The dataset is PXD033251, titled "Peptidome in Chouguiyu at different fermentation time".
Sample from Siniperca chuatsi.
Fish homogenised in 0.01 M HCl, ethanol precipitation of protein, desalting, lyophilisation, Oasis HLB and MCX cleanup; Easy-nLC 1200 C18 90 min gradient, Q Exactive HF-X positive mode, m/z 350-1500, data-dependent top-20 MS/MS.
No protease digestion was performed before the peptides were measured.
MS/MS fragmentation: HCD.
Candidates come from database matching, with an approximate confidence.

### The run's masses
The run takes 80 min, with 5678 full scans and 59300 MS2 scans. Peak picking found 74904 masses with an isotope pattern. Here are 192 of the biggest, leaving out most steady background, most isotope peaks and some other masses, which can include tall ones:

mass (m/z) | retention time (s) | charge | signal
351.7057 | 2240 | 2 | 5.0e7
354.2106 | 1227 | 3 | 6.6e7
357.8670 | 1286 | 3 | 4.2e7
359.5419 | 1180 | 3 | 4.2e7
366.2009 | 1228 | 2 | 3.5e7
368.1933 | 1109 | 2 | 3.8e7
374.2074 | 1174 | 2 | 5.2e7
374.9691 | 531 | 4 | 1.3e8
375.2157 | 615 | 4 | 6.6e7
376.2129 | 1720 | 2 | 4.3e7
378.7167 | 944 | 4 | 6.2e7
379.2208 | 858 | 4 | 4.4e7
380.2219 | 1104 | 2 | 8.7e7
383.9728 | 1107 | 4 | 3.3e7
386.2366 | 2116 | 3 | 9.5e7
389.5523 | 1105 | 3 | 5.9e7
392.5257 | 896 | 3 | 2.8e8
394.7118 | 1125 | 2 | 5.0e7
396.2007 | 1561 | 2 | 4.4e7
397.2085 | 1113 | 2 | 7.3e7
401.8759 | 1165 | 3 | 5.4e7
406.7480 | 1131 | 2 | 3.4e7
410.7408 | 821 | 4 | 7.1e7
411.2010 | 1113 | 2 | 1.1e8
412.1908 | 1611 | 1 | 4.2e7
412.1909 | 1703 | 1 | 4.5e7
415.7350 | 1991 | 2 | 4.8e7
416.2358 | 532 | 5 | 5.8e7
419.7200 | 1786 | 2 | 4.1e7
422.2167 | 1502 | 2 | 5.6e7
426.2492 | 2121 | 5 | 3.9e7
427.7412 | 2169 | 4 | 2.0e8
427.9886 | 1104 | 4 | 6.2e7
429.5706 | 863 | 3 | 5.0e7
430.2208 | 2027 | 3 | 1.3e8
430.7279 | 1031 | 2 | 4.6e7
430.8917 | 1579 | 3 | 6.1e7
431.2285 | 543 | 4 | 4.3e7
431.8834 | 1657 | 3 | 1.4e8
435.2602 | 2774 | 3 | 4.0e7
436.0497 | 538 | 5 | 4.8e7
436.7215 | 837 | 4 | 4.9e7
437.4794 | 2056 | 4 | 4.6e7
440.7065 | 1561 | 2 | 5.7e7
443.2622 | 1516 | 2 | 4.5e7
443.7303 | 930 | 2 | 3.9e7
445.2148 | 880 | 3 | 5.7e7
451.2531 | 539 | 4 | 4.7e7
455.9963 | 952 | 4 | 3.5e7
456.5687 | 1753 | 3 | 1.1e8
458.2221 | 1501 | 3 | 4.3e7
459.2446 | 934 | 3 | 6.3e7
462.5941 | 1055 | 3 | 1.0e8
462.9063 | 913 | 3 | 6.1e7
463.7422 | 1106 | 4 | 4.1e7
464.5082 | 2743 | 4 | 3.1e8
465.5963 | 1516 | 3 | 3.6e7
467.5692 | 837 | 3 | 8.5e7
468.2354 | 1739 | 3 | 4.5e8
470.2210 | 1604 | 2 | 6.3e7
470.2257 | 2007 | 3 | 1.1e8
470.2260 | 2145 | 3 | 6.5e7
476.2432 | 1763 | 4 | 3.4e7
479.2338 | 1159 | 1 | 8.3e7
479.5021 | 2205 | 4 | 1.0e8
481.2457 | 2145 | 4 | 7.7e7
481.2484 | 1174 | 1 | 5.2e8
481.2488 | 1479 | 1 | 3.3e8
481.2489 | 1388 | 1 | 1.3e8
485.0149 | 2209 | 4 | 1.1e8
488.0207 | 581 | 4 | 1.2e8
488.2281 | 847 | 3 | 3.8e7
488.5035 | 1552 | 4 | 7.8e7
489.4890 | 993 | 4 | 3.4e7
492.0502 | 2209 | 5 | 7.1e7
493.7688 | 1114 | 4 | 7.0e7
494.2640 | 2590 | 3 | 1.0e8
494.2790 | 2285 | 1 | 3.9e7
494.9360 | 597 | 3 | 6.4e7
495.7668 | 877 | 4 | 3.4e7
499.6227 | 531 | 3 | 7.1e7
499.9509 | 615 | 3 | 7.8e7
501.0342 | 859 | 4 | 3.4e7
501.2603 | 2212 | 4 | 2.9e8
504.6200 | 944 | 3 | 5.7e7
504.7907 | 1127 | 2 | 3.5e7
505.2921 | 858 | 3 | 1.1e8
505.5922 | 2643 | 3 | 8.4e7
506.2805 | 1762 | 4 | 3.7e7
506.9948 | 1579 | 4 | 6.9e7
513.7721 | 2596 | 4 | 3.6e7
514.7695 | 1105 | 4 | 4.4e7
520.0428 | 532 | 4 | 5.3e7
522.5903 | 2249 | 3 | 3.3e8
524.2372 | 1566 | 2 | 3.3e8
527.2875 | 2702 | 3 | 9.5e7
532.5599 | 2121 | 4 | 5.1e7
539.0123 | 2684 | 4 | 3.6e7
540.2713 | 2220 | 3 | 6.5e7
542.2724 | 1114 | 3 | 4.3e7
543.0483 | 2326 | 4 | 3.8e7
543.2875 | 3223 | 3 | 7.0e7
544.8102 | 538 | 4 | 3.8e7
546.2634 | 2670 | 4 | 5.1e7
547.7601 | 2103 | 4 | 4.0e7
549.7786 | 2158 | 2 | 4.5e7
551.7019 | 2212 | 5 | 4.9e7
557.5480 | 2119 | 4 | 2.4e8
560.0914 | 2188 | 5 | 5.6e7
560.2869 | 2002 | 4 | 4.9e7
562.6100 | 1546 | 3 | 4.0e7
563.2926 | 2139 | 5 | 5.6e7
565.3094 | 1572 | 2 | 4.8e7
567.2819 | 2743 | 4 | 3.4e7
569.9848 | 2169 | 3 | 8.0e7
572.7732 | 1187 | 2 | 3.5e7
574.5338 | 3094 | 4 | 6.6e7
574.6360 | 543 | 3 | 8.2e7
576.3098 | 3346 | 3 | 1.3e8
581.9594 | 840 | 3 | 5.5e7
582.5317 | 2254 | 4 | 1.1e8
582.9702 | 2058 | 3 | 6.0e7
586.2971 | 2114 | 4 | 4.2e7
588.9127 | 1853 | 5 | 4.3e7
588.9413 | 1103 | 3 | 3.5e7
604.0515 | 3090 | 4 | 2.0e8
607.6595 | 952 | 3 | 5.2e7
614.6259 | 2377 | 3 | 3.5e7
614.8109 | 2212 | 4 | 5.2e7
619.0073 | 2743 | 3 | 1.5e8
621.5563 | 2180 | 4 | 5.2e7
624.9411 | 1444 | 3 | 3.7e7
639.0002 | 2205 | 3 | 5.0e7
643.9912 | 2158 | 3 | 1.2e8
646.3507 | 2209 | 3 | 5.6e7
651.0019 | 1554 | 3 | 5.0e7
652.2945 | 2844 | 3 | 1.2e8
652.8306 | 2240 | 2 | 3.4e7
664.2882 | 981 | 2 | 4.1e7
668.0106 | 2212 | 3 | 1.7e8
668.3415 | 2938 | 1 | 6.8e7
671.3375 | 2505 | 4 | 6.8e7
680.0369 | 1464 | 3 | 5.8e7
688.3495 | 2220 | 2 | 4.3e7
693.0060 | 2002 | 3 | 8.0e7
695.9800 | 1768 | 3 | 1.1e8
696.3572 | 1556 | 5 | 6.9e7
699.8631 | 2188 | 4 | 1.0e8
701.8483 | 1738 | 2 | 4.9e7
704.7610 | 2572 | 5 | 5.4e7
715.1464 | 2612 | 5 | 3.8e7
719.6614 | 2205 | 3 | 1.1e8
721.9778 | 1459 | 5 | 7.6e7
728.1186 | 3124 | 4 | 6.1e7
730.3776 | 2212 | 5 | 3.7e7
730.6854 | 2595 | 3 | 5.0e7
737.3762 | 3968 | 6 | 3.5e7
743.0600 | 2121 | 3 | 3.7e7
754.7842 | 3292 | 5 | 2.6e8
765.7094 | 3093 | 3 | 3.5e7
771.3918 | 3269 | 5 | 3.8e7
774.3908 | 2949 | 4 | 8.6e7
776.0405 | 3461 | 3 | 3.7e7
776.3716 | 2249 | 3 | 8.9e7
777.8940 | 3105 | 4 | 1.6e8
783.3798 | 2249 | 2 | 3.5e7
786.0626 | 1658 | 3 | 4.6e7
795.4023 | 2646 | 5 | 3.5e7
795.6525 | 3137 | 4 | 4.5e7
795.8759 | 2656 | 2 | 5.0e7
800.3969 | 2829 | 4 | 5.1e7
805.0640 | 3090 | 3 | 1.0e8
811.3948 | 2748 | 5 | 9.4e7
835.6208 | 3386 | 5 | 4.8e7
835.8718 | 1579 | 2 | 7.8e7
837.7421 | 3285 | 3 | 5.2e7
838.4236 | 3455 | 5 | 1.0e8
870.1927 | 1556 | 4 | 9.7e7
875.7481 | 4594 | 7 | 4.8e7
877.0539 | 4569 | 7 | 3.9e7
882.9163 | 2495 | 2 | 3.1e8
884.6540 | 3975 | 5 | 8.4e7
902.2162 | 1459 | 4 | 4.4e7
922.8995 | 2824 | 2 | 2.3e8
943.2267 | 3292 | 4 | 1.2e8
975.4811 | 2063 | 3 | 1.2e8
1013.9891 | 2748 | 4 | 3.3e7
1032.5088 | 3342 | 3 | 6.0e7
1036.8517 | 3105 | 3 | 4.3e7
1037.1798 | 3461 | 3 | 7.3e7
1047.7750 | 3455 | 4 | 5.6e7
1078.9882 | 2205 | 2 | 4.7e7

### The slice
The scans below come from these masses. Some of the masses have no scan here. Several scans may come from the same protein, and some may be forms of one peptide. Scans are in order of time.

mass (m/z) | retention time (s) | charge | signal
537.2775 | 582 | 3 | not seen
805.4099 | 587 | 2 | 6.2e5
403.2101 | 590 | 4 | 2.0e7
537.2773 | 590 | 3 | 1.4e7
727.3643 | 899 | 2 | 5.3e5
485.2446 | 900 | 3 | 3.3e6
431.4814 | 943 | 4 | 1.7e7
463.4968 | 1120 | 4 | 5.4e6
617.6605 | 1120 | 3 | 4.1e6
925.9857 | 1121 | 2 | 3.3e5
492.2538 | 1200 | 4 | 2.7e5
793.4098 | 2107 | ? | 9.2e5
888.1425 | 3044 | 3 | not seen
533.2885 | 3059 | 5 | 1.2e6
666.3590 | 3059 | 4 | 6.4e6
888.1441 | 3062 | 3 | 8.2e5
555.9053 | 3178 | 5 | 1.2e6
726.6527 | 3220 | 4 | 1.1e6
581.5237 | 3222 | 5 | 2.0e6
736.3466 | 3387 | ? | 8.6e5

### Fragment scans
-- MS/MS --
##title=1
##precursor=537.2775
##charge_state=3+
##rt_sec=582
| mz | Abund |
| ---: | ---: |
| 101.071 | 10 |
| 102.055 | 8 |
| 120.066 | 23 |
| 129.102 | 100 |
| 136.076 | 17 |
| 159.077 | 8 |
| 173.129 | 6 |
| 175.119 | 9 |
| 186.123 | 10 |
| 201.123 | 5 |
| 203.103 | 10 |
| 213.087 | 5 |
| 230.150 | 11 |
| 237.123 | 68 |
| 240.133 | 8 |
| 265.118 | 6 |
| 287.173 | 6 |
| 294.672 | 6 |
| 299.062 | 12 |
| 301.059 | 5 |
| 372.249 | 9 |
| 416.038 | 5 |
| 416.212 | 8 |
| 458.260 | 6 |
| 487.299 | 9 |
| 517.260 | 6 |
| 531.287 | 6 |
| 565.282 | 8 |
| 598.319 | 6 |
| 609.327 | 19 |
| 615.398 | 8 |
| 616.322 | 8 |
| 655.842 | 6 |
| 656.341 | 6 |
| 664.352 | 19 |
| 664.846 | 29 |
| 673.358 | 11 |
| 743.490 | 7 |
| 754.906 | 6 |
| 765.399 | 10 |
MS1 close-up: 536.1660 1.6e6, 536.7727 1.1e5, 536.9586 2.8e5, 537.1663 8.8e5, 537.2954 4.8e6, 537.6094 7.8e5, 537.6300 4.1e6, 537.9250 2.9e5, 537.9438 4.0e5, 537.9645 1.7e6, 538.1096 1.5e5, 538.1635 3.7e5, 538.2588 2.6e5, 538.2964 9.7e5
Hits:
* TYQTEEDKKNVVR 0.99
Protein: Fast skeletal muscle myosin heavy chain isoform 3 (G0YU50, Siniperca chuatsi)
Assigned peaks: y1 = 175.119 | y4 = 487.299 | y5 = 615.398 | y6 = 743.490 | y6^2+ = 372.249 | y10^2+ = 609.327 | y11^2+ = 673.358 | b2 = 265.118 | y11-18^2+ = 664.352 | y11-17^2+ = 664.846 | a2 = 237.123 | Q immonium = 101.071 | E immonium = 102.055 | Y immonium = 136.076

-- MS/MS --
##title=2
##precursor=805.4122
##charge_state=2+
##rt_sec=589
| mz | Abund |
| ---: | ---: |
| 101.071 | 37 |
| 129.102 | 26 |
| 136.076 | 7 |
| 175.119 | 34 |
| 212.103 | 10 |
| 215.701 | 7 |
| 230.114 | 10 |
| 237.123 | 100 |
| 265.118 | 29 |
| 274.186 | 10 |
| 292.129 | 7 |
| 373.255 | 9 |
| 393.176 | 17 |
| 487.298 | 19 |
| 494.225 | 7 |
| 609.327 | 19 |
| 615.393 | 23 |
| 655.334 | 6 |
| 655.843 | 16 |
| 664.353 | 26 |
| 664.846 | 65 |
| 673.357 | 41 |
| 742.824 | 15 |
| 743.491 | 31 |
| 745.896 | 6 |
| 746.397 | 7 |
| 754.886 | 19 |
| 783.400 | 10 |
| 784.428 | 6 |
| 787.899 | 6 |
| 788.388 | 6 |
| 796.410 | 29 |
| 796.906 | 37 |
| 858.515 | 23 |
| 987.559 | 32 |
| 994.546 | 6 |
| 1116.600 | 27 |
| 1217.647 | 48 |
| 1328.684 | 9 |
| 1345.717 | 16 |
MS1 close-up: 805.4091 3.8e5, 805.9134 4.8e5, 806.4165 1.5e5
Same neutral mass as scan 1, in a different charge state and at about the same time. Shared peaks include scan 1's b2, y1, y4, y5, y6, y10^2+ and y11^2+.
Hits:
* TYQTEEDKKNVVR 0.99
Protein: Fast skeletal muscle myosin heavy chain isoform 3 (G0YU50, Siniperca chuatsi)
Assigned peaks: y1 = 175.119 | y2 = 274.186 | y3 = 373.255 | y4 = 487.298 | y5 = 615.393 | y6 = 743.491 | y7 = 858.515 | y8 = 987.559 | y9 = 1116.600 | y10 = 1217.647 | y10^2+ = 609.327 | y11 = 1345.717 | y11^2+ = 673.357 | y12^2+ = 754.886 | b2 = 265.118 | b3 = 393.176 | b4 = 494.225 | y11-17 = 1328.684 | y11-18^2+ = 664.353 | y11-17^2+ = 664.846 | a2 = 237.123 | prec-18^2+ = 796.410 | prec-17^2+ = 796.906 | QT-18 internal = 212.103 | QT internal = 230.114 | YQ internal = 292.129 | Q immonium = 101.071 | Y immonium = 136.076

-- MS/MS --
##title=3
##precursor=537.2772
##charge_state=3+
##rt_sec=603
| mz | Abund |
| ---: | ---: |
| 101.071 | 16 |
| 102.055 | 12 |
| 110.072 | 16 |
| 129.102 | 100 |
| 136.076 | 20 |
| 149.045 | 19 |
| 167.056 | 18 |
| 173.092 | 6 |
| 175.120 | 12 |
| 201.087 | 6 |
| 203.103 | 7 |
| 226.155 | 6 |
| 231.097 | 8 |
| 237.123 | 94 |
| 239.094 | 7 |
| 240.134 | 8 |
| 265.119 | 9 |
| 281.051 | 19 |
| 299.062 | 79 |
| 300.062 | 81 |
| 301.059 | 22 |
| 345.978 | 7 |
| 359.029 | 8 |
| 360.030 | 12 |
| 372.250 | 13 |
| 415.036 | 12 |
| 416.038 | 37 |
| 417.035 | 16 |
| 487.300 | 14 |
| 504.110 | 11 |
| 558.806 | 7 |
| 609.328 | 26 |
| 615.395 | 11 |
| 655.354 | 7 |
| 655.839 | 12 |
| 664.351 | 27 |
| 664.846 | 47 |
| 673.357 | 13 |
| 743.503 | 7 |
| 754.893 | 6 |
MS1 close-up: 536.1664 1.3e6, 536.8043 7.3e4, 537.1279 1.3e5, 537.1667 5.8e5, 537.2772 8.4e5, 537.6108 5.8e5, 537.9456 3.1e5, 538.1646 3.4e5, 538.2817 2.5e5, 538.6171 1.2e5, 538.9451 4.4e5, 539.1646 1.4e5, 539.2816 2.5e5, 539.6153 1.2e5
Same neutral mass as scan 2, at another charge and at about the same time. Shared peaks include that scan's b2, y1, y4, y5, y10^2+, y11^2+ and y12^2+.
Hits:
* TYQTEEDKKNVVR 0.99
Protein: Fast skeletal muscle myosin heavy chain isoform 3 (G0YU50, Siniperca chuatsi)
Assigned peaks: y1 = 175.120 | y4 = 487.300 | y5 = 615.395 | y6^2+ = 372.250 | y9^2+ = 558.806 | y10^2+ = 609.328 | y11^2+ = 673.357 | y12^2+ = 754.893 | b2 = 265.119 | y11-18^2+ = 664.351 | y11-17^2+ = 664.846 | a2 = 237.123 | Q immonium = 101.071 | E immonium = 102.055 | Y immonium = 136.076

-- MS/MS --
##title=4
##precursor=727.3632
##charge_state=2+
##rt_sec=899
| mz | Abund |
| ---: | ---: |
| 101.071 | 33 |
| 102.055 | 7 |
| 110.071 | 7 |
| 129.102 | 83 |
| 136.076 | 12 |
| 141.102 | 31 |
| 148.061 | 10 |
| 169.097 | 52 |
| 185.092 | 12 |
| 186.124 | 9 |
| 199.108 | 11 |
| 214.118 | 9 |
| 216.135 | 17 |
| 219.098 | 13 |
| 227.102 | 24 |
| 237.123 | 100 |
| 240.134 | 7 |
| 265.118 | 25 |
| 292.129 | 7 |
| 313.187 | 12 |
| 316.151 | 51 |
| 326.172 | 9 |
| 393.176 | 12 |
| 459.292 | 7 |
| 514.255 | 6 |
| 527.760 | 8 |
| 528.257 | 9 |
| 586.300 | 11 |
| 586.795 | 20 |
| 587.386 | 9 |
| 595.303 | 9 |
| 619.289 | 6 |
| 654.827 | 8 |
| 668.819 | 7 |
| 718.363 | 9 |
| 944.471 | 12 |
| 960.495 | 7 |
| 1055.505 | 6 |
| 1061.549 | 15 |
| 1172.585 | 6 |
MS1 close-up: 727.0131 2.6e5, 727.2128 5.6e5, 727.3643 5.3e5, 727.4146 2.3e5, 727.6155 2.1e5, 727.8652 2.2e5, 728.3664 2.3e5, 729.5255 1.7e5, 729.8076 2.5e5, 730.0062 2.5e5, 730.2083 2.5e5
Against scan 3, this peptide measures about 156.10 Da lighter. The peaks in common include that scan's b2. Shifted by that mass, divided by the ion's charge: that scan's y5 to 459.292 (y4 here), y11^2+ to 595.303 (y10^2+ here).
Hits:
* TYQTEEDKKNVV 0.99
Protein: Fast skeletal muscle myosin heavy chain isoform 3 (G0YU50, Siniperca chuatsi)
Assigned peaks: y4 = 459.292 | y5 = 587.386 | y8 = 960.495 | y9 = 1061.549 | y10^2+ = 595.303 | b2 = 265.118 | b3 = 393.176 | b10^2+ = 619.289 | b11^2+ = 668.819 | y3-18 = 313.187 | y10-17 = 1172.585 | y10-18^2+ = 586.300 | y10-17^2+ = 586.795 | a2 = 237.123 | prec-18^2+ = 718.363 | Q immonium = 101.071 | E immonium = 102.055 | Y immonium = 136.076

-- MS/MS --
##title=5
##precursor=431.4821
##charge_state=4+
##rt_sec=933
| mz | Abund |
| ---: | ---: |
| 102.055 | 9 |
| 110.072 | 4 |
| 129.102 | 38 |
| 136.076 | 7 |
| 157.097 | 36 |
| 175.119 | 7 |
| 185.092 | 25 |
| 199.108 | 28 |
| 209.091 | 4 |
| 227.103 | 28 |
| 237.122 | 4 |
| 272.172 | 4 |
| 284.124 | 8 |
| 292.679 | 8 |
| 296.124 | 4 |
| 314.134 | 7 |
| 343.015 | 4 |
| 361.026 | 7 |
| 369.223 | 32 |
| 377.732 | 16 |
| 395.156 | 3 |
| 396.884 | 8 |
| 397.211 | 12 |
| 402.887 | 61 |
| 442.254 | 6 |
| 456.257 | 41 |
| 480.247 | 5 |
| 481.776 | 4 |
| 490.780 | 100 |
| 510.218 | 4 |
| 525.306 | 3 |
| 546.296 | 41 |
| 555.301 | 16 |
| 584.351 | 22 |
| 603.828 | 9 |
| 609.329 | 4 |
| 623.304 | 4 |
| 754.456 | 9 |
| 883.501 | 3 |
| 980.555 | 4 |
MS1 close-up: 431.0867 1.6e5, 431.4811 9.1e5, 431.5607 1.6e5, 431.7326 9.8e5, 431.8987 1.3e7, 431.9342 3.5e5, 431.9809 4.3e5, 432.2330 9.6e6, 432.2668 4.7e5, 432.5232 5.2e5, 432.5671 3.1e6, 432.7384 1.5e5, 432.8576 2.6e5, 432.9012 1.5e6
Hits:
* LTYQTEEDKKNVVR 0.60
Protein: Fast skeletal muscle myosin heavy chain isoform 3 (G0YU50, Siniperca chuatsi), if the peptide is right
Assigned peaks: y1 = 175.119 | y10^2+ = 609.329 | E immonium = 102.055 | Y immonium = 136.076

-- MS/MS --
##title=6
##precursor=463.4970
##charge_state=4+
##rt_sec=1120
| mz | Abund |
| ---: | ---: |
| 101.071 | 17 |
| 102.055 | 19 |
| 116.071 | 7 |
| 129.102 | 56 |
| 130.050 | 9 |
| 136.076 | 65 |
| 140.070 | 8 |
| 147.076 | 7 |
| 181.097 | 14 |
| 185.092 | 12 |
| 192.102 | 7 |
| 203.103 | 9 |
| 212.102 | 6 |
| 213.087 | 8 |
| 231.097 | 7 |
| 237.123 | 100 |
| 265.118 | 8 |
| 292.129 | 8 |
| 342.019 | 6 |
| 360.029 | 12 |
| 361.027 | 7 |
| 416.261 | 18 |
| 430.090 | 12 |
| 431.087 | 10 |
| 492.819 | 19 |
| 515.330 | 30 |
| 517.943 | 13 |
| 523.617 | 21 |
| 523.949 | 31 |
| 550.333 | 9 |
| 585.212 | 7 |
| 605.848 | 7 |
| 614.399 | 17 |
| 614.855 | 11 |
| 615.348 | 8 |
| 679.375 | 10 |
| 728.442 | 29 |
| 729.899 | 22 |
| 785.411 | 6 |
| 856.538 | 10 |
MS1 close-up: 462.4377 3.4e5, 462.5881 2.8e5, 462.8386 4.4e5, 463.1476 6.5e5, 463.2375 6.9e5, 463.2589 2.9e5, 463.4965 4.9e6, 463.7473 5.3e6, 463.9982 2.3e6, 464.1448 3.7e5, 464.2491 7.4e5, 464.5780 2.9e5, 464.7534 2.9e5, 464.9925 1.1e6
Compared with scan 1, the neutral mass is about 241.15 Da heavier. The peaks in common include scan 1's b2. Moved by the same mass, divided by the ion's charge: scan 1's y1 to 416.261 (y3 here), y4 to 728.442 (y6 here), y5 to 856.538 (y7 here), y6^2+ to 492.819 (y8^2+ here), y10^2+ to 729.899 (y12^2+ here).
Hits:
* TYQTEEDKKNVVRLQ 0.99
Protein: Fast skeletal muscle myosin heavy chain isoform 3 (G0YU50, Siniperca chuatsi)
Assigned peaks: y1 = 147.076 | y3 = 416.261 | y4 = 515.330 | y5 = 614.399 | y6 = 728.442 | y7 = 856.538 | y8^2+ = 492.819 | y9^2+ = 550.333 | y10^2+ = 614.855 | y11^2+ = 679.375 | y12^2+ = 729.899 | b2 = 265.118 | y1-17 = 130.050 | y10-18^2+ = 605.848 | y13-17^2+ = 785.411 | a2 = 237.123 | TE-28 internal = 203.103 | TE-18 internal = 213.087 | TE internal = 231.097 | YQ internal = 292.129 | Q immonium = 101.071 | E immonium = 102.055 | Y immonium = 136.076

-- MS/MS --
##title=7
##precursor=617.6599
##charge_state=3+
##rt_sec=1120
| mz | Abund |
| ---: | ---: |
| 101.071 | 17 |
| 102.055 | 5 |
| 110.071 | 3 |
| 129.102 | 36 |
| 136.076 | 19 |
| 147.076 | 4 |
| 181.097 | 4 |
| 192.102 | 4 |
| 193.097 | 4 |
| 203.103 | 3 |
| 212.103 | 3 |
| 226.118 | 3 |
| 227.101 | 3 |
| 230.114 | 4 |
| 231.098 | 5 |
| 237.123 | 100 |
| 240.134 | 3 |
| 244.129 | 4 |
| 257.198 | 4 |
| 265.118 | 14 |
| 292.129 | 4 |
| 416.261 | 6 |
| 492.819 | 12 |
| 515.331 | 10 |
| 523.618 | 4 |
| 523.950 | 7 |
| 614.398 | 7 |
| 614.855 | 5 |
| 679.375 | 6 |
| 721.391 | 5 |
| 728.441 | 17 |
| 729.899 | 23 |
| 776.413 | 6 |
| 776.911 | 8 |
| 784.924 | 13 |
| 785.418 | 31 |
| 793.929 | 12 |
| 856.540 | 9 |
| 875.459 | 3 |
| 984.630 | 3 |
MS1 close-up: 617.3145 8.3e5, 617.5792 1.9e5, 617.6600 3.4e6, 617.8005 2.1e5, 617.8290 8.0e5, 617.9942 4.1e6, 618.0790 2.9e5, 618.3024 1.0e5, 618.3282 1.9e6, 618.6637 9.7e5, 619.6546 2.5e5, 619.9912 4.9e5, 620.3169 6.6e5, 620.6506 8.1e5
The same neutral mass as scan 6, at another charge and at about the same time. The peaks in common include that scan's y4, y5, y6, y7, y8^2+, y10^2+, y11^2+ and y12^2+.
Hits:
* TYQTEEDKKNVVRLQ 0.99
Protein: Fast skeletal muscle myosin heavy chain isoform 3 (G0YU50, Siniperca chuatsi)
Assigned peaks: y1 = 147.076 | y3 = 416.261 | y4 = 515.331 | y5 = 614.398 | y6 = 728.441 | y7 = 856.540 | y8 = 984.630 | y8^2+ = 492.819 | y10^2+ = 614.855 | y11^2+ = 679.375 | y12^2+ = 729.899 | y13^2+ = 793.929 | y14^2+ = 875.459 | b2 = 265.118 | y12-17^2+ = 721.391 | y13-18^2+ = 784.924 | y13-17^2+ = 785.418 | a2 = 237.123 | TE-28 internal = 203.103 | QT-18 internal = 212.103 | QT internal = 230.114 | TE internal = 231.098 | DK internal = 244.129 | KK internal = 257.198 | YQ internal = 292.129 | Q immonium = 101.071 | E immonium = 102.055 | Y immonium = 136.076

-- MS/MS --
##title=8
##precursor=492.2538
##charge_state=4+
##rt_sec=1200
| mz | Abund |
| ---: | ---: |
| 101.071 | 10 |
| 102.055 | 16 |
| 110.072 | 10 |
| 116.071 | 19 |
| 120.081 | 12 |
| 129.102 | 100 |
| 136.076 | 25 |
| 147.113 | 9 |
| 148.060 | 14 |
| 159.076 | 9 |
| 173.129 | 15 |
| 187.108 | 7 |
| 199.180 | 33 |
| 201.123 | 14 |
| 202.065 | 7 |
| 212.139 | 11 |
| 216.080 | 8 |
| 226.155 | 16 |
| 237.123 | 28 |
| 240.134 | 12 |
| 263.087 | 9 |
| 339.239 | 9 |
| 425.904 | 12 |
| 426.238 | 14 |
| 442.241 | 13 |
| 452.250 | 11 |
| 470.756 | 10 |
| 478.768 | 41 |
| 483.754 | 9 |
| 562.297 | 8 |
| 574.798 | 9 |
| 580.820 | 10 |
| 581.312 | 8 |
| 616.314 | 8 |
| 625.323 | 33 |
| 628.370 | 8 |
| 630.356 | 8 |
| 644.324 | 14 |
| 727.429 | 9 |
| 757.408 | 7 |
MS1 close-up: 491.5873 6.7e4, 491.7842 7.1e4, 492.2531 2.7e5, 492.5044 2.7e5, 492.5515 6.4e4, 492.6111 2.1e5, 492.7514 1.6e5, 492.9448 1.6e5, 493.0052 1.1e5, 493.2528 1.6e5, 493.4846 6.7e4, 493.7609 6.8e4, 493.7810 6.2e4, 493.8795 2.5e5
Hits:
* TYQTEEDKKNVVRLQD 0.60
Protein: Fast skeletal muscle myosin heavy chain isoform 3 (G0YU50, Siniperca chuatsi), if the peptide is right
Assigned peaks: y5 = 630.356 | a2 = 237.123 | Q immonium = 101.071 | E immonium = 102.055 | Y immonium = 136.076

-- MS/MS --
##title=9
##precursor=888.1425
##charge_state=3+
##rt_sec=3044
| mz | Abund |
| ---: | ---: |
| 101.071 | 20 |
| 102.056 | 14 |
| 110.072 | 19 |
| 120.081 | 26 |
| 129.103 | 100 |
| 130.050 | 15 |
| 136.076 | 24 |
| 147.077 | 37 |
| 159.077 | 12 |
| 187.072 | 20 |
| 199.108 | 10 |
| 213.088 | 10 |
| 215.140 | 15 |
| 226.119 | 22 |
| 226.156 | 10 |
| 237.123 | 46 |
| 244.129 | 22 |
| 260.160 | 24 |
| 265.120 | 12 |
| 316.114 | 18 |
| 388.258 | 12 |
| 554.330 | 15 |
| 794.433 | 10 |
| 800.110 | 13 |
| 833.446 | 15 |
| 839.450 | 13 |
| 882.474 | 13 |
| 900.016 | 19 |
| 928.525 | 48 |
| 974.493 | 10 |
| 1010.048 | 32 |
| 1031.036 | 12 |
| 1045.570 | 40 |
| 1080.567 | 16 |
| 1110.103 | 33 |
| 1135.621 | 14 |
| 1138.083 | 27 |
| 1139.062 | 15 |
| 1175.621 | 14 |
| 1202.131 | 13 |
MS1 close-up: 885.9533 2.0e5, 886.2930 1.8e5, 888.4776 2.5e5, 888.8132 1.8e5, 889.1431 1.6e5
Relative to scan 6, this peptide measures about 811.45 Da heavier. The peaks in common include scan 6's b2 and y1. Moved by the same mass, divided by the ion's charge: scan 6's y12^2+ to 1135.621 (y19^2+ here).
Hits:
* TYQTEEDKKNVVRLQDLVDKLQ 0.90
Protein: Fast skeletal muscle myosin heavy chain isoform 3 (G0YU50, Siniperca chuatsi)
Assigned peaks: y1 = 147.077 | y2 = 260.160 | y3 = 388.258 | y19^2+ = 1135.621 | b2 = 265.120 | b16^2+ = 974.493 | b17^2+ = 1031.036 | b18^2+ = 1080.567 | b19^2+ = 1138.083 | b20^2+ = 1202.131 | y1-17 = 130.050 | a2 = 237.123 | prec-17^3+ = 882.474 | Q immonium = 101.071 | E immonium = 102.056 | Y immonium = 136.076

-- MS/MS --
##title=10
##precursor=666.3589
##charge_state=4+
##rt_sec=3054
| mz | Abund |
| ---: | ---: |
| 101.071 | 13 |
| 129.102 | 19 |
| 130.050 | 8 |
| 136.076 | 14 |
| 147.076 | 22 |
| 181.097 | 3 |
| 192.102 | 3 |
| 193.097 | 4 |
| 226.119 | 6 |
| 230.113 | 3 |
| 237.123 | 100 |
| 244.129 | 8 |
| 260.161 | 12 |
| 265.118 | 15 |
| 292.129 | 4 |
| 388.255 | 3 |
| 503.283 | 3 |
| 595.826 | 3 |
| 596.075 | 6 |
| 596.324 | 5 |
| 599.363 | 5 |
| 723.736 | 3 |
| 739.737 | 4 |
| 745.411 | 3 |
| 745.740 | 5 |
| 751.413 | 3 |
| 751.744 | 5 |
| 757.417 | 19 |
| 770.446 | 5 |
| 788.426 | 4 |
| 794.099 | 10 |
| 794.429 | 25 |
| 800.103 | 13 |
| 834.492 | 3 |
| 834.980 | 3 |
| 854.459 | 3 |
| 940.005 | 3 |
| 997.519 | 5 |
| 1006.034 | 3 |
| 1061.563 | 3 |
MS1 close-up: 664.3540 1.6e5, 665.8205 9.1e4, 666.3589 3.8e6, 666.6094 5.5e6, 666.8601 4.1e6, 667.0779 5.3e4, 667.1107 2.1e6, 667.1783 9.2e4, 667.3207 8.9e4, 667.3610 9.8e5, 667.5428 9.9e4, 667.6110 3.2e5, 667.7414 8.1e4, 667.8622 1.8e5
The same neutral mass as scan 9, in a different charge state and at about the same time. The peaks in common include scan 9's b2, y1, y2 and y3.
Hits:
* TYQTEEDKKNVVRLQDLVDKLQ 0.99
Protein: Fast skeletal muscle myosin heavy chain isoform 3 (G0YU50, Siniperca chuatsi)
Assigned peaks: y1 = 147.076 | y2 = 260.161 | y3 = 388.255 | y4 = 503.283 | y13^2+ = 770.446 | y14^2+ = 834.492 | y15^3+ = 599.363 | y18^3+ = 723.736 | y19^3+ = 757.417 | y20^3+ = 800.103 | y21^3+ = 854.459 | b2 = 265.118 | y1-17 = 130.050 | a2 = 237.123 | QT internal = 230.113 | DK internal = 244.129 | YQ internal = 292.129 | Q immonium = 101.071 | Y immonium = 136.076

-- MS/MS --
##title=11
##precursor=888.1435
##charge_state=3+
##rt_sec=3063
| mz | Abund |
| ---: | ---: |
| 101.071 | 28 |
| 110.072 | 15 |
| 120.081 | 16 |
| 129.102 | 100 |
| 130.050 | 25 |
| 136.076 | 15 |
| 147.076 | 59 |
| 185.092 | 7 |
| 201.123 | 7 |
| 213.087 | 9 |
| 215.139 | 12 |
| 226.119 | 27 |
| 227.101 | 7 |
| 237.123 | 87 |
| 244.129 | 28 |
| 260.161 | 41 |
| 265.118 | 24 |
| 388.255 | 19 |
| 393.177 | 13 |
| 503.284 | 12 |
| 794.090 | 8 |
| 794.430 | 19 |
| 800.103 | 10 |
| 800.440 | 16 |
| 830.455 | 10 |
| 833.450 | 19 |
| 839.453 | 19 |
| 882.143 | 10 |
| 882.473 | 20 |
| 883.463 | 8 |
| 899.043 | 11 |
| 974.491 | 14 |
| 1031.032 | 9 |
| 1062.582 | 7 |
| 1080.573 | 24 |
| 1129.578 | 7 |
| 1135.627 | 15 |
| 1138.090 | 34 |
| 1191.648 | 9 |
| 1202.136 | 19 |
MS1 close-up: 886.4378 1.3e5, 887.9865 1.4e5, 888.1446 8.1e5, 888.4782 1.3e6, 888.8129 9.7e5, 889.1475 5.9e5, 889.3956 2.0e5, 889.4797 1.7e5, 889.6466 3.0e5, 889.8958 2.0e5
Same neutral mass as scan 10, at another charge and at about the same time. The peaks in common include that scan's b2, y1, y2, y3, y4 and y20^3+.
Hits:
* TYQTEEDKKNVVRLQDLVDKLQ 0.90
Protein: Fast skeletal muscle myosin heavy chain isoform 3 (G0YU50, Siniperca chuatsi)
Assigned peaks: y1 = 147.076 | y2 = 260.161 | y3 = 388.255 | y4 = 503.284 | y7 = 830.455 | y19^2+ = 1135.627 | y20^3+ = 800.103 | b2 = 265.118 | b3 = 393.177 | b16^2+ = 974.491 | b17^2+ = 1031.032 | b18^2+ = 1080.573 | b19^2+ = 1138.090 | b20^2+ = 1202.136 | y1-17 = 130.050 | b19-17^2+ = 1129.578 | a2 = 237.123 | prec-18^3+ = 882.143 | prec-17^3+ = 882.473 | DK internal = 244.129 | Q immonium = 101.071 | Y immonium = 136.076 | y20^3+ isotope = 800.440

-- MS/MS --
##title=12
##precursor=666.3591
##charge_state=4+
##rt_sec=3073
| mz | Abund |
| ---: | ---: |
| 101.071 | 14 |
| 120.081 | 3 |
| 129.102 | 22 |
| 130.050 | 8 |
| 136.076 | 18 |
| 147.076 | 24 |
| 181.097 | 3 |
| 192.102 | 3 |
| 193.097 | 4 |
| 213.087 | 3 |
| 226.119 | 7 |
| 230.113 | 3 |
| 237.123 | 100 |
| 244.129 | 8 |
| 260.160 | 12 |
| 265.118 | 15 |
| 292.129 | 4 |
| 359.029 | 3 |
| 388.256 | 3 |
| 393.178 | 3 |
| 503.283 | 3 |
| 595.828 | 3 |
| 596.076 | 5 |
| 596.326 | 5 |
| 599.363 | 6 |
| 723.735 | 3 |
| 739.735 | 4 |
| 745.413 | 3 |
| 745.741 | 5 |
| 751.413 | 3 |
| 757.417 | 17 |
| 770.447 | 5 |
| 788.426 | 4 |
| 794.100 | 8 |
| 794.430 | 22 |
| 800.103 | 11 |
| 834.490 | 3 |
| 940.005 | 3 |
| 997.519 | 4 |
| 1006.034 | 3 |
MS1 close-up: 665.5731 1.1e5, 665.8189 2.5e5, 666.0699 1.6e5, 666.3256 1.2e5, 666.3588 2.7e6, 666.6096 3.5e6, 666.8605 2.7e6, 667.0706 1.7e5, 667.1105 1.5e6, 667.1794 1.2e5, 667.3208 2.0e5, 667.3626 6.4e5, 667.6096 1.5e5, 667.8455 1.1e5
The same precursor as scan 10 and at about the same time. The peaks in common include that scan's y3, y4, y13^2+, y14^2+, y15^3+, y18^3+, y19^3+ and y20^3+.
Hits:
* TYQTEEDKKNVVRLQDLVDKLQ 0.90
Protein: Fast skeletal muscle myosin heavy chain isoform 3 (G0YU50, Siniperca chuatsi)
Assigned peaks: y1 = 147.076 | y2 = 260.160 | y3 = 388.256 | y4 = 503.283 | y13^2+ = 770.447 | y14^2+ = 834.490 | y15^3+ = 599.363 | y18^3+ = 723.735 | y19^3+ = 757.417 | y20^3+ = 800.103 | b2 = 265.118 | b3 = 393.178 | y1-17 = 130.050 | a2 = 237.123 | QT internal = 230.113 | DK internal = 244.129 | YQ internal = 292.129 | Q immonium = 101.071 | Y immonium = 136.076

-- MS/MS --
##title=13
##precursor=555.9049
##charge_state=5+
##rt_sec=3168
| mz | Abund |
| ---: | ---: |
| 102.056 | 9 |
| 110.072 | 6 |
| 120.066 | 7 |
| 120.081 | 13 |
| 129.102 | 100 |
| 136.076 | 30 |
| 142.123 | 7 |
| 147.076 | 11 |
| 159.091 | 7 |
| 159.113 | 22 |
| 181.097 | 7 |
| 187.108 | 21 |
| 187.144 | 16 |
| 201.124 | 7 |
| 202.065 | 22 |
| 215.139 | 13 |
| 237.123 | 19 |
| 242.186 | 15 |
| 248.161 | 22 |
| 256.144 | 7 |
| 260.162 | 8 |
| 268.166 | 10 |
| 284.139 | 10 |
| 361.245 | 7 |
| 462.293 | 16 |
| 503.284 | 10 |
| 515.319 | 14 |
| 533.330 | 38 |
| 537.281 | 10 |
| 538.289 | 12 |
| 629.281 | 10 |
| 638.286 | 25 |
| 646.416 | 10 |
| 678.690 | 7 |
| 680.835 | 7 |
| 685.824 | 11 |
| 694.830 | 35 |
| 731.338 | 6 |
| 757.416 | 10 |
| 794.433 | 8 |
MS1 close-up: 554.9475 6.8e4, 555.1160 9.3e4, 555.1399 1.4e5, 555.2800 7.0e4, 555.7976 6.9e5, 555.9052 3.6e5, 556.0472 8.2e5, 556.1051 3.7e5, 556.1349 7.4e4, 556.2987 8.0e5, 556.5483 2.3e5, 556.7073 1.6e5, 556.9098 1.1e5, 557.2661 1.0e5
Compared with scan 11, the neutral mass is about 113.08 Da heavier. Shared peaks include that scan's y1, y2 and y4.
Hits:
* LTYQTEEDKKNVVRLQDLVDKLQ 0.60
Protein: Fast skeletal muscle myosin heavy chain isoform 3 (G0YU50, Siniperca chuatsi), if the peptide is right
Assigned peaks: y1 = 147.076 | y2 = 260.162 | y4 = 503.284 | y19^3+ = 757.416 | b2 = 215.139 | a2 = 187.144 | E immonium = 102.056 | Y immonium = 136.076

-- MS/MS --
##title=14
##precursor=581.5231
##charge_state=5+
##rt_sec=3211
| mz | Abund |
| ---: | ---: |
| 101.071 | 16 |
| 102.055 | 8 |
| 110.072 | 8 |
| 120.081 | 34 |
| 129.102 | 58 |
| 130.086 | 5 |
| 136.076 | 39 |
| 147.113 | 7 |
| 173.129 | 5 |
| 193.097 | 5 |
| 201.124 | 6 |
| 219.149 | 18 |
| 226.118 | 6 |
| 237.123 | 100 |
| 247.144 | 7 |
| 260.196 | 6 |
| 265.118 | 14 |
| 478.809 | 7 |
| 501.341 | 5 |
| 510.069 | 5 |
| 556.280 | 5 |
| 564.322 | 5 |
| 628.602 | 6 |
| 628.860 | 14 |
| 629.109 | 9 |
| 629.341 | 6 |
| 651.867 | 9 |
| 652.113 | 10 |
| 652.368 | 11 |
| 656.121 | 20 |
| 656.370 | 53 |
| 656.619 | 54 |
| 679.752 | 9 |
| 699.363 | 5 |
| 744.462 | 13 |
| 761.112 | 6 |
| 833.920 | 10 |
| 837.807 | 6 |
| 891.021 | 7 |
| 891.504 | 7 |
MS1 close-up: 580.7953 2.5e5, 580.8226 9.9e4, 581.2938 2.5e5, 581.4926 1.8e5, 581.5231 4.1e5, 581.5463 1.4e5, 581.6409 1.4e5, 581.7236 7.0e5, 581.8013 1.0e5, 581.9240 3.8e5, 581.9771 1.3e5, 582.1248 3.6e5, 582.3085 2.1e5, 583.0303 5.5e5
Compared with scan 11, this peptide measures about 241.17 Da heavier. Recurring here: scan 11's b2. Moved by the same mass: that scan's y2 to 501.341 (y4 here), y4 to 744.462 (y6 here).
Hits:
* TYQTEEDKKNVVRLQDLVDKLQLK 0.90
Protein: Fast skeletal muscle myosin heavy chain isoform 3 (G0YU50, Siniperca chuatsi)
Assigned peaks: y1 = 147.113 | y2 = 260.196 | y4 = 501.341 | y6 = 744.462 | y8^2+ = 478.809 | y17^3+ = 679.752 | y19^3+ = 761.112 | y21^3+ = 837.807 | b2 = 265.118 | y1-18 = 129.102 | y1-17 = 130.086 | a2 = 237.123 | Q immonium = 101.071 | E immonium = 102.055 | Y immonium = 136.076

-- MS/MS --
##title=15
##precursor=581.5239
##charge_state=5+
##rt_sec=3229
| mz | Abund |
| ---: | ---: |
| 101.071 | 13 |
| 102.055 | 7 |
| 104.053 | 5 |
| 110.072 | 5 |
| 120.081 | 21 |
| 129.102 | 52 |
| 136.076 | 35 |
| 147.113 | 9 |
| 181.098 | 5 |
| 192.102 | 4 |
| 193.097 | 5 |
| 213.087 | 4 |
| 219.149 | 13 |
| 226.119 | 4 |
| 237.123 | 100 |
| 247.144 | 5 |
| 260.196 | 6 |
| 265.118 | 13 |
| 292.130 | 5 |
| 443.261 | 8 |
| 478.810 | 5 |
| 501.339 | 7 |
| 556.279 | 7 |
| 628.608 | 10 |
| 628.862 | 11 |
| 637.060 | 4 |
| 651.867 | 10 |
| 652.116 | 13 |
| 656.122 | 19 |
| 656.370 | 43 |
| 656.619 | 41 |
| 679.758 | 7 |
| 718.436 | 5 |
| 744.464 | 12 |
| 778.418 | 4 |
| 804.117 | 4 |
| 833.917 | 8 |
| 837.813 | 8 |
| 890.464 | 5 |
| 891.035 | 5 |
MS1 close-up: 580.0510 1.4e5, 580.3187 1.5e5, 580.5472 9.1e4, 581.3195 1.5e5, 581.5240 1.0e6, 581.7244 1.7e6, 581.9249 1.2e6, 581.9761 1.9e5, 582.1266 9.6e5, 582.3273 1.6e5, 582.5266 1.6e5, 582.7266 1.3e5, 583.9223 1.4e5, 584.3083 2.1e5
Same precursor as scan 14 and at about the same time. The peaks in common include that scan's b2, y1, y2, y4, y6, y8^2+, y17^3+ and y21^3+.
Hits:
* TYQTEEDKKNVVRLQDLVDKLQLK 0.90
Protein: Fast skeletal muscle myosin heavy chain isoform 3 (G0YU50, Siniperca chuatsi)
Assigned peaks: y1 = 147.113 | y2 = 260.196 | y4 = 501.339 | y6 = 744.464 | y8^2+ = 478.810 | y15^2+ = 891.035 | y16^3+ = 637.060 | y17^3+ = 679.758 | y20^3+ = 804.117 | y21^3+ = 837.813 | b2 = 265.118 | y1-18 = 129.102 | a2 = 237.123 | Q immonium = 101.071 | E immonium = 102.055 | Y immonium = 136.076

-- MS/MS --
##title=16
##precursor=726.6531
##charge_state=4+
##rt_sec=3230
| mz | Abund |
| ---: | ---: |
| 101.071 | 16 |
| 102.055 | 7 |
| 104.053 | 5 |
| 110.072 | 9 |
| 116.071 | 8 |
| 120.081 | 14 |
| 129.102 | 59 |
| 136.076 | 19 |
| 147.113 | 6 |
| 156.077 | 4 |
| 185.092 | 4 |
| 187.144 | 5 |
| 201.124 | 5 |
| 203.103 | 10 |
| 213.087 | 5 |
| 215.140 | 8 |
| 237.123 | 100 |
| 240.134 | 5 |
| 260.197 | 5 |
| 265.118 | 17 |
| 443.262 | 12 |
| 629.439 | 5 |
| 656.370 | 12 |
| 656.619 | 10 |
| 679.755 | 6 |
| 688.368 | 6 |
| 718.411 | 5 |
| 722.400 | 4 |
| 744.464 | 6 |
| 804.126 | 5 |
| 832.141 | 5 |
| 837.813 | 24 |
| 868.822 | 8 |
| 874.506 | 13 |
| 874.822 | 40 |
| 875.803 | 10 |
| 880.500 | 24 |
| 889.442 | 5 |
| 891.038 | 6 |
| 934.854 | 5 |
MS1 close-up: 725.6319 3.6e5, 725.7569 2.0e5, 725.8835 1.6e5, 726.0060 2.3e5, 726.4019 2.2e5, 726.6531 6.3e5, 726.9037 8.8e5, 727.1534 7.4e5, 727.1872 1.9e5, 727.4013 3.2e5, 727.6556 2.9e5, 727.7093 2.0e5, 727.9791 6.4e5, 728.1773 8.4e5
The same neutral mass as scan 15, in a different charge state and at about the same time. The peaks in common include scan 15's b2, y1, y2, y6, y15^2+, y17^3+, y20^3+ and y21^3+.
Hits:
* TYQTEEDKKNVVRLQDLVDKLQLK 0.90
Protein: Fast skeletal muscle myosin heavy chain isoform 3 (G0YU50, Siniperca chuatsi)
Assigned peaks: y1 = 147.113 | y2 = 260.197 | y5 = 629.439 | y6 = 744.464 | y15^2+ = 891.038 | y17^3+ = 679.755 | y20^3+ = 804.126 | y21^3+ = 837.813 | y22^3+ = 880.500 | y23^3+ = 934.854 | b2 = 265.118 | y1-18 = 129.102 | a2 = 237.123 | prec-17^4+ = 722.400 | Q immonium = 101.071 | E immonium = 102.055 | Y immonium = 136.076

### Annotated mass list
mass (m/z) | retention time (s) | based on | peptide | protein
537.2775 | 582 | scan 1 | TYQTEEDKKNVVR | Fast skeletal muscle myosin heavy chain isoform 3 (G0YU50)
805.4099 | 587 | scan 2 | TYQTEEDKKNVVR | Fast skeletal muscle myosin heavy chain isoform 3 (G0YU50)
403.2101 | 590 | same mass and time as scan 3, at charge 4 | TYQTEEDKKNVVR | Fast skeletal muscle myosin heavy chain isoform 3 (G0YU50)
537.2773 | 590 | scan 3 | TYQTEEDKKNVVR | Fast skeletal muscle myosin heavy chain isoform 3 (G0YU50)
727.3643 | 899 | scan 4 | TYQTEEDKKNVV | Fast skeletal muscle myosin heavy chain isoform 3 (G0YU50)
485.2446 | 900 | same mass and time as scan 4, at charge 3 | TYQTEEDKKNVV | Fast skeletal muscle myosin heavy chain isoform 3 (G0YU50)
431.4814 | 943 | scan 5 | LTYQTEEDKKNVVR (uncertain) | Fast skeletal muscle myosin heavy chain isoform 3 (G0YU50), if the peptide is right
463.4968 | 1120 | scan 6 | TYQTEEDKKNVVRLQ | Fast skeletal muscle myosin heavy chain isoform 3 (G0YU50)
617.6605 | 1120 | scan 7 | TYQTEEDKKNVVRLQ | Fast skeletal muscle myosin heavy chain isoform 3 (G0YU50)
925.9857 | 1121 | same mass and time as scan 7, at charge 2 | TYQTEEDKKNVVRLQ | Fast skeletal muscle myosin heavy chain isoform 3 (G0YU50)
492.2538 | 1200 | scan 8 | TYQTEEDKKNVVRLQD (uncertain) | Fast skeletal muscle myosin heavy chain isoform 3 (G0YU50), if the peptide is right
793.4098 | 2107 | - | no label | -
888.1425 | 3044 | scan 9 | TYQTEEDKKNVVRLQDLVDKLQ | Fast skeletal muscle myosin heavy chain isoform 3 (G0YU50)
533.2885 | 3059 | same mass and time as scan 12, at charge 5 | TYQTEEDKKNVVRLQDLVDKLQ | Fast skeletal muscle myosin heavy chain isoform 3 (G0YU50)
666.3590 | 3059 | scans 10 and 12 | TYQTEEDKKNVVRLQDLVDKLQ | Fast skeletal muscle myosin heavy chain isoform 3 (G0YU50)
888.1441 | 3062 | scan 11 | TYQTEEDKKNVVRLQDLVDKLQ | Fast skeletal muscle myosin heavy chain isoform 3 (G0YU50)
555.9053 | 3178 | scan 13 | LTYQTEEDKKNVVRLQDLVDKLQ (uncertain) | Fast skeletal muscle myosin heavy chain isoform 3 (G0YU50), if the peptide is right
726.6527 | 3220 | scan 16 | TYQTEEDKKNVVRLQDLVDKLQLK | Fast skeletal muscle myosin heavy chain isoform 3 (G0YU50)
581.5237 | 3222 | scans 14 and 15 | TYQTEEDKKNVVRLQDLVDKLQLK | Fast skeletal muscle myosin heavy chain isoform 3 (G0YU50)
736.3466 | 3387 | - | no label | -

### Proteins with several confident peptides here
- Scans 1, 2, 3, 4, 6, 7, 9, 10, 11, 12, 14, 15 and 16: 5 peptides of Fast skeletal muscle myosin heavy chain isoform 3 (G0YU50, Siniperca chuatsi). These scans cover residues 1854-1877 of its 1937 residues. Scans 5, 8 and 13 may belong here too.